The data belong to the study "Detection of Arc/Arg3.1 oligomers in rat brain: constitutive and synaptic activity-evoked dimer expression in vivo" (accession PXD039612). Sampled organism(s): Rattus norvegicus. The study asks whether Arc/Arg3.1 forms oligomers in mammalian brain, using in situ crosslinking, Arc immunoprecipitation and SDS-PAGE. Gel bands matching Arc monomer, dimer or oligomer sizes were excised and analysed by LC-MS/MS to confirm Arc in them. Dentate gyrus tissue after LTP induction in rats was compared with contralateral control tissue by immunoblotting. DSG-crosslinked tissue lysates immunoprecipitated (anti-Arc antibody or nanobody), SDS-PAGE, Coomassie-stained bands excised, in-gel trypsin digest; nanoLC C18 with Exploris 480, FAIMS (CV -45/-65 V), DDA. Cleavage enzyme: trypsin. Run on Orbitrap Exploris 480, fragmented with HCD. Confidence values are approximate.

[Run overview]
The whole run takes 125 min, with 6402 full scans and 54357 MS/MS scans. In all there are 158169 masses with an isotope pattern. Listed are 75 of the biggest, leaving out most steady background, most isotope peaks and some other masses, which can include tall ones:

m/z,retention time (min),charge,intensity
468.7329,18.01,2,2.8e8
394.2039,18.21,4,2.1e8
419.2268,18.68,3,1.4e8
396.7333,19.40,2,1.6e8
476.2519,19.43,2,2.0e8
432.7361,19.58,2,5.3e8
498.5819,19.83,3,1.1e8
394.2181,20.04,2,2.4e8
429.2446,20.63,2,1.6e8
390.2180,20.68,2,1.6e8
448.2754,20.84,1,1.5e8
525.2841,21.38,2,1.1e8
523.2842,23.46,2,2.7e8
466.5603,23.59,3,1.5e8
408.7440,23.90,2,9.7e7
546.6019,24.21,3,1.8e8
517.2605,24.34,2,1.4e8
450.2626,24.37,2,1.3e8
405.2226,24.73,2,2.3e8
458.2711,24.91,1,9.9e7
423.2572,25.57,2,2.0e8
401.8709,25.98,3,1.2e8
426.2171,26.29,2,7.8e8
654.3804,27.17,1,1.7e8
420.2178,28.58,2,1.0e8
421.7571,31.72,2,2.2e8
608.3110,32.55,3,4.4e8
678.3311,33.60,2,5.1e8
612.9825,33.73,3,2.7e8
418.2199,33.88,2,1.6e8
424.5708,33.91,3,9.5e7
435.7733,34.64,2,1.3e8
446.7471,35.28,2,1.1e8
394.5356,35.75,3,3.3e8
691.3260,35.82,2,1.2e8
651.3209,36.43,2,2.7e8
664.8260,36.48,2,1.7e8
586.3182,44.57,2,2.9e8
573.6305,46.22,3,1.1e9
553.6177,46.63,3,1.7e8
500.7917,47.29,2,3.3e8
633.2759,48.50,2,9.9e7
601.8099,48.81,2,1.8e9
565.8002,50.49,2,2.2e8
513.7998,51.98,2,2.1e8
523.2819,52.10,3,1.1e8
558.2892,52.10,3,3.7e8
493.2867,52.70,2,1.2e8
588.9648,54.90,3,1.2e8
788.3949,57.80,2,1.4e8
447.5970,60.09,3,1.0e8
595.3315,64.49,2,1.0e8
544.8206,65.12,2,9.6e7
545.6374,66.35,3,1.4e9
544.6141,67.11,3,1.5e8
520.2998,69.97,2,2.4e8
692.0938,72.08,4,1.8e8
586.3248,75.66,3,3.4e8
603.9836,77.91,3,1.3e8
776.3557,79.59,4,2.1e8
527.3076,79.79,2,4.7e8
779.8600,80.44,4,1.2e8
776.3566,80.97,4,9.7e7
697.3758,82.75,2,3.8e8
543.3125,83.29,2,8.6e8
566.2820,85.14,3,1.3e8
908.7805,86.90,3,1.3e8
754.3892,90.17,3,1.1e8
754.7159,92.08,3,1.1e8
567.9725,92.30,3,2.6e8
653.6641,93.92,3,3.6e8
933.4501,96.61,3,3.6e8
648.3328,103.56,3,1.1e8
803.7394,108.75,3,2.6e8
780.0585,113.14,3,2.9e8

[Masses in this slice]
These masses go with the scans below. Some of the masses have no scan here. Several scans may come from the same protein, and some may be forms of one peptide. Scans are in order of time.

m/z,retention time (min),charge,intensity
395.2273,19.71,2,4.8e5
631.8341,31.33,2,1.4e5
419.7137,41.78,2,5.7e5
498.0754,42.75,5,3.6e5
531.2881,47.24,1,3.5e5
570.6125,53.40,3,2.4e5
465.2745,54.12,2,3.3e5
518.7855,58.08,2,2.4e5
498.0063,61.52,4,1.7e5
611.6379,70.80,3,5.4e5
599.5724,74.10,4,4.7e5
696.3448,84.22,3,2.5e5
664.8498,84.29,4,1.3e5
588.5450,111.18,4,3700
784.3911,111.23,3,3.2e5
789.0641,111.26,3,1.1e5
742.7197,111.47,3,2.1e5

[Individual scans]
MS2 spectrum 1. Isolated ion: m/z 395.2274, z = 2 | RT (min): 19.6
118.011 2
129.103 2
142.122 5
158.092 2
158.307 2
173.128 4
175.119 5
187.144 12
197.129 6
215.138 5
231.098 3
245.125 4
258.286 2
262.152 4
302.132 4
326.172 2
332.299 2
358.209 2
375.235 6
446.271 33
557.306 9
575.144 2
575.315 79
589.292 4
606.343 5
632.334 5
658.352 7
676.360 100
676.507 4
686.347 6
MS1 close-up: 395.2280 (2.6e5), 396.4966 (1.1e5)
Fragment assignments: 175.119 is y1+, 262.152 is y2+, 375.235 is y3+, 446.271 is y4+, 575.315 is y5+, 676.360 is y6+, 215.138 is b2+, 158.092 is y1-NH3+, 245.125 is y2-NH3+, 358.209 is y3-NH3+, 557.306 is y5-H2O+, 658.352 is y6-H2O+, 197.129 is b2-H2O+, 326.172 is b3-H2O+, 187.144 is a2+, 231.098 is internal TE, 302.132 is internal TEA
Suggested sequence: ITEALSR (confidence 0.99)
From: D-2-hydroxyglutarate dehydrogenase, mitochondrial (D2hgdh, P84850)

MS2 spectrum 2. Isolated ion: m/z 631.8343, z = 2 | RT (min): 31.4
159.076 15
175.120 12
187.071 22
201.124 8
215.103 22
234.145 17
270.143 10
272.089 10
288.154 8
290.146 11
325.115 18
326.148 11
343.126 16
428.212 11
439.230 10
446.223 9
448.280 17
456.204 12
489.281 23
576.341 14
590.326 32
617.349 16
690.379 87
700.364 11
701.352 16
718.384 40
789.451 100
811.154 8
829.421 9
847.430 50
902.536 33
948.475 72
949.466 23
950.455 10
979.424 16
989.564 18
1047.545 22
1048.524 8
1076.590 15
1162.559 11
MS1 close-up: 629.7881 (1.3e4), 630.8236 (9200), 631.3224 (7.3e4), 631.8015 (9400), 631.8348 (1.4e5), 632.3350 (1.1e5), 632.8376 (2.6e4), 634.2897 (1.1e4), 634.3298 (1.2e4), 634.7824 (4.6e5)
Fragment assignments: 234.145 is y2+, 448.280 is y4+, 576.341 is y5+, 690.379 is y6+, 789.451 is y7+, 902.536 is y8+, 989.564 is y9+, 1076.590 is y10+, 187.071 is b2+, 343.126 is b4-H2O+, 456.204 is b5-H2O+, 159.076 is a2+, 201.124 is internal SL, 270.143 is internal SSL-H2O, 288.154 is internal SSL
Suggested sequence: ADSSLVNQTISK (confidence 0.99)
From: Coiled-coil domain-containing protein 91 (Ccdc91, Q6AY97)

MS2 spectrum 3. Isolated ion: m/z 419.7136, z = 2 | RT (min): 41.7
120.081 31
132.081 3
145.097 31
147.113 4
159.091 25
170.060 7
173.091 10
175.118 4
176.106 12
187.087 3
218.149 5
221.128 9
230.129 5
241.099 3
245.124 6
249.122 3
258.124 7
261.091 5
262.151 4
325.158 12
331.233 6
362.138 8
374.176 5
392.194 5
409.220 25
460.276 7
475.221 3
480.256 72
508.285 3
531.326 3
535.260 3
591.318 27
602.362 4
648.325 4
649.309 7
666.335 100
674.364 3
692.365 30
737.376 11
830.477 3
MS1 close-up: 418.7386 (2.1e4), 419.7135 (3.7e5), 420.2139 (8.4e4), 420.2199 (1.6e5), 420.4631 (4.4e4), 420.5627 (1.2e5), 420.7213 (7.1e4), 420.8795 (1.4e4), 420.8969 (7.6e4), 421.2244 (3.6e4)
Fragment assignments: 175.118 is y1+, 262.151 is y2+, 409.220 is y3+, 480.256 is y4+, 666.335 is y5+, 737.376 is y6+, 173.091 is b2+, 245.124 is y2-NH3+, 392.194 is y3-NH3+, 648.325 is y5-H2O+, 649.309 is y5-NH3+, 325.158 is y5-NH3++, 145.097 is a2+, 230.129 is internal AW-CO, 258.124 is internal AW, 120.081 is imm. F, 159.091 is imm. W
Suggested sequence: TAWAFSR (confidence 0.99)
From: Lactoylglutathione lyase (Glo1, Q6P7Q4)

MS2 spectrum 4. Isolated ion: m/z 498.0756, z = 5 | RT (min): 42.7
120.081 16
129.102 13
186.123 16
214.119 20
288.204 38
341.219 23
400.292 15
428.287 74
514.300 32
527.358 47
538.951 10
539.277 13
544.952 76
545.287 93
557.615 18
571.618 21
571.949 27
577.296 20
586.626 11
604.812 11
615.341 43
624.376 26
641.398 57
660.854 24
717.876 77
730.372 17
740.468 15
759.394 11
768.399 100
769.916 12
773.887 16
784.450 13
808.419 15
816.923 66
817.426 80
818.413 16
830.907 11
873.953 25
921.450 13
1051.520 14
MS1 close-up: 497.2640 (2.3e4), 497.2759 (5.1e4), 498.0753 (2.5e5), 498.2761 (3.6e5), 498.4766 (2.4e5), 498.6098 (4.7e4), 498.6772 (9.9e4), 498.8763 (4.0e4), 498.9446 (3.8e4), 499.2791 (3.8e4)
Fragment assignments: 288.204 is y2+, 514.300 is y4+, 615.341 is y5+, 730.372 is y6+, 1051.520 is y9+, 660.854 is y11++, 717.876 is y12++, 768.399 is y13++, 816.923 is y14++, 544.952 is y14+++, 873.953 is y15++, 428.287 is b4+, 527.358 is b5+, 641.398 is b6+, 740.468 is b7+, 759.394 is y13-H2O++, 808.419 is y14-NH3++, 624.376 is b6-NH3+, 400.292 is a4+, 186.123 is internal VN-CO, 214.119 is internal VN, 545.287 is y14+++ 13C, 817.426 is y14++ 13C
Suggested sequence: KISVVNVNPTNIRPHSDTPEIR (confidence 0.99)
From: a variant or close relative of Misshapen-like kinase 1 (Mink1, F1LP90)

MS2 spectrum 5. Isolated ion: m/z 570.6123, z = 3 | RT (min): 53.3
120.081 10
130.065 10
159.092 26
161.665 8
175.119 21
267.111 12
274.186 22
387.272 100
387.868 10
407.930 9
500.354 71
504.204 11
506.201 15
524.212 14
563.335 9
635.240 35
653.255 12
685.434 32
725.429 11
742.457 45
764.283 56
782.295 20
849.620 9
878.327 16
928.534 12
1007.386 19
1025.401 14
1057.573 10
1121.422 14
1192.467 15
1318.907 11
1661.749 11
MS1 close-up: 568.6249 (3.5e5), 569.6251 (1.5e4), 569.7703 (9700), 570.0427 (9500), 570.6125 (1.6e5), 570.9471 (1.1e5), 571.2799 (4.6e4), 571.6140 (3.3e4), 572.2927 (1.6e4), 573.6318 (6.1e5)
Fragment assignments: 175.119 is y1+, 274.186 is y2+, 387.272 is y3+, 500.354 is y4+, 685.434 is y6+, 742.457 is y7+, 928.534 is y8+, 1057.573 is y9+, 524.212 is b5+, 653.255 is b6+, 782.295 is b7+, 1025.401 is b9+, 725.429 is y7-NH3+, 506.201 is b5-H2O+, 635.240 is b6-H2O+, 764.283 is b7-H2O+, 1007.386 is b9-H2O+, 504.204 is b9-H2O++, 1121.422 is b10-H2O+, 1192.467 is b11-H2O+, 159.092 is imm. W
Suggested sequence: EGAEHEEWGNAILVR (confidence 0.99)
From: Peptidylglycine alpha-amidating monooxygenase (Pam, P14925)

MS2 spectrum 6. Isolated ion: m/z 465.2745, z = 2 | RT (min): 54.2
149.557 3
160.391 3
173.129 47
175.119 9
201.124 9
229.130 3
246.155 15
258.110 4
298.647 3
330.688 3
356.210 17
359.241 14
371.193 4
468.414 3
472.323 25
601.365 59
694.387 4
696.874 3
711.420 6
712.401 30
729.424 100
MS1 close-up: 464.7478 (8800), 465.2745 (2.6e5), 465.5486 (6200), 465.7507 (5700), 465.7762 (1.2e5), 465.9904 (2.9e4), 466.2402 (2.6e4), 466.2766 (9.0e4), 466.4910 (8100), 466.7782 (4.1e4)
Fragment assignments: 175.119 is y1+, 246.155 is y2+, 359.241 is y3+, 472.323 is y4+, 601.365 is y5+, 729.424 is y6+, 201.124 is b2+, 229.130 is y2-NH3+, 711.420 is y6-H2O+, 712.401 is y6-NH3+, 356.210 is y6-H2O++, 173.129 is a2+, 258.110 is internal QE, 371.193 is internal LQE
Suggested sequence: SLQELLAR (confidence 0.99)
From: Adhesion G protein-coupled receptor B2 (Adgrb2, D3ZN99)

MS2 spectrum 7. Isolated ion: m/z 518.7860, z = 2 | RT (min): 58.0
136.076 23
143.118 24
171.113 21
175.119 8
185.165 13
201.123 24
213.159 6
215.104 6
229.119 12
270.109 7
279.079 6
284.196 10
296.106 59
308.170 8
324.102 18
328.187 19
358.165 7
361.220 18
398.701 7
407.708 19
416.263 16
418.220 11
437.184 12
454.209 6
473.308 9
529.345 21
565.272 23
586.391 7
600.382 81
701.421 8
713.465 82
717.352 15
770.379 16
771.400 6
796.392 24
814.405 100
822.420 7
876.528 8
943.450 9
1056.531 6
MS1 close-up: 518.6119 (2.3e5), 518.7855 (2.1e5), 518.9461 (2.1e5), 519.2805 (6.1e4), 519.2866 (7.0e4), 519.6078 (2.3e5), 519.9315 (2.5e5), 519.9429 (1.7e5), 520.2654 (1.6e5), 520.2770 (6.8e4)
Fragment assignments: 175.119 is y1+, 416.263 is y4+, 529.345 is y5+, 600.382 is y6+, 713.465 is y7+, 876.528 is y8+, 324.102 is b2+, 437.184 is b3+, 296.106 is a2+, 143.118 is internal LG-CO, 171.113 is internal LG, 284.196 is internal LGL, 136.076 is imm. Y
Suggested sequence: C(+57.02)YIALGLAR (confidence 0.99)
From: SPRY domain containing 3 (Spryd3, F1M7P8)

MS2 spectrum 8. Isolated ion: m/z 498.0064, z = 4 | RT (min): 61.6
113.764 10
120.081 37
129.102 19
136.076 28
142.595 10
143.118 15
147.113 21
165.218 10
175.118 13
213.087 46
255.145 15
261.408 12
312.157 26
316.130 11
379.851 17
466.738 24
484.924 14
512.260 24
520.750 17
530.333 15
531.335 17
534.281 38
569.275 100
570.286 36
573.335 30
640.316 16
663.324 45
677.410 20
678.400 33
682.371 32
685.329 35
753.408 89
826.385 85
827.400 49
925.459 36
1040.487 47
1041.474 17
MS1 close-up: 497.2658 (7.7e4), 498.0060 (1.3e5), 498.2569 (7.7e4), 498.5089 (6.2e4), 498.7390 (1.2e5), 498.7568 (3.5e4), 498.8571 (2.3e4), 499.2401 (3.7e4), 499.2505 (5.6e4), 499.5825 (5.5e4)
Fragment assignments: 175.118 is y1+, 534.281 is y4+, 663.324 is y5+, 826.385 is y6+, 925.459 is y7+, 1040.487 is y8+, 520.750 is y8++, 379.851 is y9+++, 512.260 is b5+, 569.275 is b6+, 682.371 is b7+, 753.408 is b8+, 213.087 is internal PD, 312.157 is internal VPD, 120.081 is imm. F, 136.076 is imm. Y
Suggested sequence: GFGHIGIAVPDVYEAC(+57.02)KR (confidence 0.99)
From: Lactoylglutathione lyase (Glo1, Q6P7Q4)

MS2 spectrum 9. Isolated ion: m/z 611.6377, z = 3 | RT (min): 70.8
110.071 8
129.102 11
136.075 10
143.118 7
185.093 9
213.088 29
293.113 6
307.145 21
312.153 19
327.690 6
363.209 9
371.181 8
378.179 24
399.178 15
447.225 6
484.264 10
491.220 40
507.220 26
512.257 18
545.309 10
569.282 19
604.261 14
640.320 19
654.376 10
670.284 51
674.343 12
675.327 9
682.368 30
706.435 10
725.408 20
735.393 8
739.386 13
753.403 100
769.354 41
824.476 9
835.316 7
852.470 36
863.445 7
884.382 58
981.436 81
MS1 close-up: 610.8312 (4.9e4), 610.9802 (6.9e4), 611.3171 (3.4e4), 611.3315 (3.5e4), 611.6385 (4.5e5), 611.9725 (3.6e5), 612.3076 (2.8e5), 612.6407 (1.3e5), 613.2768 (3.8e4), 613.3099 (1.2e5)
Relative to scan 8, the neutral mass is about 156.11 Da lighter. Recurring here: scan 8's b5+, b6+, b7+ and b8+. Shifted by that mass: scan 8's y4+ to 378.179 (y3+ here), y5+ to 507.220 (y4+ here), y6+ to 670.284 (y5+ here), y7+ to 769.354 (y6+ here), y8+ to 884.382 (y7+ here).
Fragment assignments: 307.145 is y2+, 378.179 is y3+, 507.220 is y4+, 670.284 is y5+, 769.354 is y6+, 884.382 is y7+, 981.436 is y8+, 491.220 is y8++, 399.178 is b4+, 512.257 is b5+, 569.282 is b6+, 682.368 is b7+, 753.403 is b8+, 852.470 is b9+, 129.102 is y1-H2O+, 735.393 is b8-H2O+, 371.181 is a4+, 484.264 is a5+, 654.376 is a7+, 725.408 is a8+, 824.476 is a9+, 185.093 is internal PD-CO, 213.088 is internal PD, 293.113 is internal YE, 312.153 is internal VPD, 604.261 is internal PDVYE, 110.071 is imm. H, 136.075 is imm. Y
Suggested sequence: GFGHIGIAVPDVYEAC(+57.02)K (confidence 0.99)
From: Lactoylglutathione lyase (Glo1, Q6P7Q4)

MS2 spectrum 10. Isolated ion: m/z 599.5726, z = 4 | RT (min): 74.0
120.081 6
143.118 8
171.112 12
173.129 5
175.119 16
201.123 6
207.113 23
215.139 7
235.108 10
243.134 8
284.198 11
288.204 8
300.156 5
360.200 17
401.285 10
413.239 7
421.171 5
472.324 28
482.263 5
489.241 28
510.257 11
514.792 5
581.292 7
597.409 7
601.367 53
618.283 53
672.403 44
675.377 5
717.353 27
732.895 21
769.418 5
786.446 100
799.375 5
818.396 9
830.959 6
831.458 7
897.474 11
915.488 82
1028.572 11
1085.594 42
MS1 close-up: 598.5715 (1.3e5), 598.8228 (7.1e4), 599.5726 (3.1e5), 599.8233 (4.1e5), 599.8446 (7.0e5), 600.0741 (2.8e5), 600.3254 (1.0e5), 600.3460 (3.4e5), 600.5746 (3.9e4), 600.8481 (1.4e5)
Fragment assignments: 175.119 is y1+, 360.200 is y3+, 489.241 is y4+, 618.283 is y5+, 717.353 is y6+, 818.396 is y7+, 235.108 is b2+, 421.171 is b4+, 799.375 is b7+, 675.377 is b12++, 732.895 is b13++, 830.959 is b15-H2O++, 207.113 is a2+, 300.156 is internal ADL, 120.081 is imm. F, 831.458 is b15-H2O++ 13C
Suggested sequence: SFADLQHKPLLVDLTVEEGQR (confidence 0.99)
From: a variant or close relative of Misshapen-like kinase 1 (Mink1, F1LP90)

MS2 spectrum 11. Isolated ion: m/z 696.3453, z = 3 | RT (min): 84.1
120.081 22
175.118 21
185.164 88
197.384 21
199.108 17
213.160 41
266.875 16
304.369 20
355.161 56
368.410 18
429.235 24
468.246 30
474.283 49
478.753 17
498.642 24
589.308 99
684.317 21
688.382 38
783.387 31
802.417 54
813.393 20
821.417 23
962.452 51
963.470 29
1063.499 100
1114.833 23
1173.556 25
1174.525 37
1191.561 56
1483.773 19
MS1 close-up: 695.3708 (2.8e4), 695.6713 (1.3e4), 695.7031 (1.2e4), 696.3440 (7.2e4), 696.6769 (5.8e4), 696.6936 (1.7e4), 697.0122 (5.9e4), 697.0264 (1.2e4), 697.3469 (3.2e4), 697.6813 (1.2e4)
Fragment assignments: 175.118 is y1+, 474.283 is y3+, 589.308 is y4+, 688.382 is y5+, 802.417 is y6+, 962.452 is y7+, 1063.499 is y8+, 1191.561 is y9+, 213.160 is b2+, 429.235 is b4+, 783.387 is b7+, 1173.556 is y9-H2O+, 1174.525 is y9-NH3+, 185.164 is a2+, 355.161 is internal PEQ, 468.246 is internal PEQL
Suggested sequence: VITDPEQLQTC(+57.02)NVDWLR (confidence 0.99)
From: D-2-hydroxyglutarate dehydrogenase, mitochondrial (D2hgdh, P84850)

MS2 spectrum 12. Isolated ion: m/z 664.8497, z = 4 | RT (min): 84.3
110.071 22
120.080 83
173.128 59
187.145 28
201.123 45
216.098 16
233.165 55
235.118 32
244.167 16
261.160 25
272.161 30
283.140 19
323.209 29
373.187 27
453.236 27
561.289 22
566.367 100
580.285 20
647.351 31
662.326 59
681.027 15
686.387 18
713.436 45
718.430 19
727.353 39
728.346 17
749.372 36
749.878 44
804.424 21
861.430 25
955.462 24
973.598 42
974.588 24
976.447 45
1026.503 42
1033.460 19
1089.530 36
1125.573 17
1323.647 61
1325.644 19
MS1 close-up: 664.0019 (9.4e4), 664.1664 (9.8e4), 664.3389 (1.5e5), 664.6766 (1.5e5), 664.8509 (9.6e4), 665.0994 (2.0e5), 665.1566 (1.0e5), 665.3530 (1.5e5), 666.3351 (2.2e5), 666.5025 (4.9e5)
Fragment assignments: 861.430 is y7+, 976.447 is y8+, 1089.530 is y9+, 1323.647 is y11+, 662.326 is y11++, 681.027 is y18+++, 283.140 is b3+, 561.289 is b11++, 272.161 is internal SLA, 373.187 is internal LC(+57.02)V, 110.071 is imm. H, 120.080 is imm. F
Suggested sequence: PGQFSVPHSLALVPHLDQLC(+57.02)VADR (confidence 0.90)
From: Peptidylglycine alpha-amidating monooxygenase (Pam, P14925)

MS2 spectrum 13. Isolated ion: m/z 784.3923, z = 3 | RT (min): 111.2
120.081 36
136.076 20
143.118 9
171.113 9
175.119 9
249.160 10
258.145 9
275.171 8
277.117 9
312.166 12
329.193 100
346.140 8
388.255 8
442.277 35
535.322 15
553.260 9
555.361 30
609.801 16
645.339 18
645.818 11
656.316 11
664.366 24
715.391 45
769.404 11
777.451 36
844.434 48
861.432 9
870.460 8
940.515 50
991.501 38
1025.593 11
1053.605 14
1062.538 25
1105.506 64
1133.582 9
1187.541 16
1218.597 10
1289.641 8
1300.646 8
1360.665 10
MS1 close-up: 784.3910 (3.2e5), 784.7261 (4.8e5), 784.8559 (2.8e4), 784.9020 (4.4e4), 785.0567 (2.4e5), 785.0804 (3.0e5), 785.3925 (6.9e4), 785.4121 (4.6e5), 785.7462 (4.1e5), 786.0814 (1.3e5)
Fragment assignments: 175.119 is y1+, 329.193 is y3+, 442.277 is y4+, 555.361 is y5+, 715.391 is y6+, 844.434 is y7+, 991.501 is y8+, 1062.538 is y9+, 1133.582 is y10+, 861.432 is b8+, 1105.506 is b10+, 1218.597 is b11+, 1360.665 is b13+, 312.166 is y3-NH3+, 277.117 is internal FE, 120.081 is imm. F
Suggested sequence: LPFSTVSEEDLAAFEC(+57.02)IIPGR (confidence 0.99)
From: D-2-hydroxyglutarate dehydrogenase, mitochondrial (D2hgdh, P84850)
Further peaks fit a co-eluting peptide: AVVGEEALTSDDLLYLEFLQK (3+, m/z 785.08): 171.113 is b2+, 275.171 is y2+, 388.255 is y3+, 535.322 is y4+, 664.366 is y5+, 769.404 is b8+, 777.451 is y6+, 870.460 is b9+, 940.515 is y7+, 1053.605 is y8+, 1187.541 is b12+

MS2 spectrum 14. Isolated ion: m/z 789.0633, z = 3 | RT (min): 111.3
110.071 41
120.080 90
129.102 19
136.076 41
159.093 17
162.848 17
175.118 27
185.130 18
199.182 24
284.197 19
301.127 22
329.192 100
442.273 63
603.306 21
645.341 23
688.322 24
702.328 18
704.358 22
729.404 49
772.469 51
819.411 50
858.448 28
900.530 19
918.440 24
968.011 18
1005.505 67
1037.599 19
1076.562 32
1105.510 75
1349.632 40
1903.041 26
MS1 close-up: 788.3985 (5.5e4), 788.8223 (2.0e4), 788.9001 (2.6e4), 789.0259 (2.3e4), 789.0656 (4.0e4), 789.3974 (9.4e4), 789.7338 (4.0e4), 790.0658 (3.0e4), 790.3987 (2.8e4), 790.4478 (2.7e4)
Fragment assignments: 175.118 is y1+, 329.192 is y3+, 442.273 is y4+, 729.404 is y6+, 858.448 is y7+, 1005.505 is y8+, 1076.562 is y9+, 1105.510 is b10+, 120.080 is imm. F
Suggested sequence: LPFSTVSEEDLAAFEC(+71.04)IIPGR (confidence 0.40)
From: D-2-hydroxyglutarate dehydrogenase, mitochondrial (D2hgdh, P84850), if the peptide is right

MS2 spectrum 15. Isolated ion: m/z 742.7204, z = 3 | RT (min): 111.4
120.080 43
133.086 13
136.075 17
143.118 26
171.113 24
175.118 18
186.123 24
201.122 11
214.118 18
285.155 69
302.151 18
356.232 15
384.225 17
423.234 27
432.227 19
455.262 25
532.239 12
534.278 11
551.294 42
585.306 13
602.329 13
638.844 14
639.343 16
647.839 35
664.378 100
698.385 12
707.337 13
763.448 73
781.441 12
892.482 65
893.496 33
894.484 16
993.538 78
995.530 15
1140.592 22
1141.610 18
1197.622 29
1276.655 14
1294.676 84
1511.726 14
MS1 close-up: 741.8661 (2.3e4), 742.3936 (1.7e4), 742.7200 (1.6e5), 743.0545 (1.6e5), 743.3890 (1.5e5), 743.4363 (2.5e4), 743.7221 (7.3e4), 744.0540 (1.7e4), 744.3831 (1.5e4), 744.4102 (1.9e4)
Fragment assignments: 175.118 is y1+, 423.234 is y3+, 551.294 is y4+, 664.378 is y5+, 763.448 is y6+, 892.482 is y7+, 993.538 is y8+, 1140.592 is y9+, 1197.622 is y10+, 1294.676 is y11+, 647.839 is y11++, 1511.726 is y13+, 171.113 is b2+, 285.155 is b3+, 384.225 is b4+, 455.262 is b5+, 602.329 is b6+, 1276.655 is y11-H2O+, 638.844 is y11-H2O++, 585.306 is b6-NH3+, 698.385 is b7-NH3+, 143.118 is a2+, 186.123 is internal VN-CO, 214.118 is internal VN, 302.151 is internal PGF, 532.239 is internal PGFTE, 120.080 is imm. F, 639.343 is y11-H2O++ 13C
Suggested sequence: AVNVAFLGC(+57.02)PGFTEVLQTFR (confidence 0.99)
From: D-2-hydroxyglutarate dehydrogenase, mitochondrial (D2hgdh, P84850)

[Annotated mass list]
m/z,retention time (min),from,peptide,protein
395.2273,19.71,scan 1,ITEALSR,D2hgdh
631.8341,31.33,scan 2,ADSSLVNQTISK,Ccdc91
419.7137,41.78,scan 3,TAWAFSR,Glo1
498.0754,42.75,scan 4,KISVVNVNPTNIRPHSDTPEIR,a variant or close relative of Mink1
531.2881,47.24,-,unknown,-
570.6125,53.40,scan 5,EGAEHEEWGNAILVR,Pam
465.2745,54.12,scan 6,SLQELLAR,Adgrb2
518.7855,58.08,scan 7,C(+57.02)YIALGLAR,Spryd3
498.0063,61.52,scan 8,GFGHIGIAVPDVYEAC(+57.02)KR,Glo1
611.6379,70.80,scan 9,GFGHIGIAVPDVYEAC(+57.02)K,Glo1
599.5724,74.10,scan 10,SFADLQHKPLLVDLTVEEGQR,a variant or close relative of Mink1
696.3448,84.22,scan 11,VITDPEQLQTC(+57.02)NVDWLR,D2hgdh
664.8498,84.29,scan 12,PGQFSVPHSLALVPHLDQLC(+57.02)VADR,Pam
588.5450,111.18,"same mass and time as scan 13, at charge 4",LPFSTVSEEDLAAFEC(+57.02)IIPGR,D2hgdh
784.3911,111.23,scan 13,LPFSTVSEEDLAAFEC(+57.02)IIPGR,D2hgdh
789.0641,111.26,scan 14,LPFSTVSEEDLAAFEC(+71.04)IIPGR (only a guess),"D2hgdh, if the peptide is right"
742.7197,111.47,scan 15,AVNVAFLGC(+57.02)PGFTEVLQTFR,D2hgdh

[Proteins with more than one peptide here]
- Scans 1, 11, 13 and 15: 4 peptides of D-2-hydroxyglutarate dehydrogenase, mitochondrial (D2hgdh, P84850). These scans cover residues 71-108, 292-311 and 403-409 of its 535 residues. Scan 14 may belong here too.
- Scans 3, 8 and 9: 3 peptides of Lactoylglutathione lyase (Glo1, Q6P7Q4). These scans cover residues 89-95 and 124-141 of its 184 residues.
- Scans 4 and 10: 2 peptides of Misshapen-like kinase 1 (Mink1, F1LP90) or of its close relatives.
- Scans 5 and 12: 2 peptides of Peptidylglycine alpha-amidating monooxygenase (Pam, P14925). These scans cover residues 446-460 and 683-706 of its 976 residues.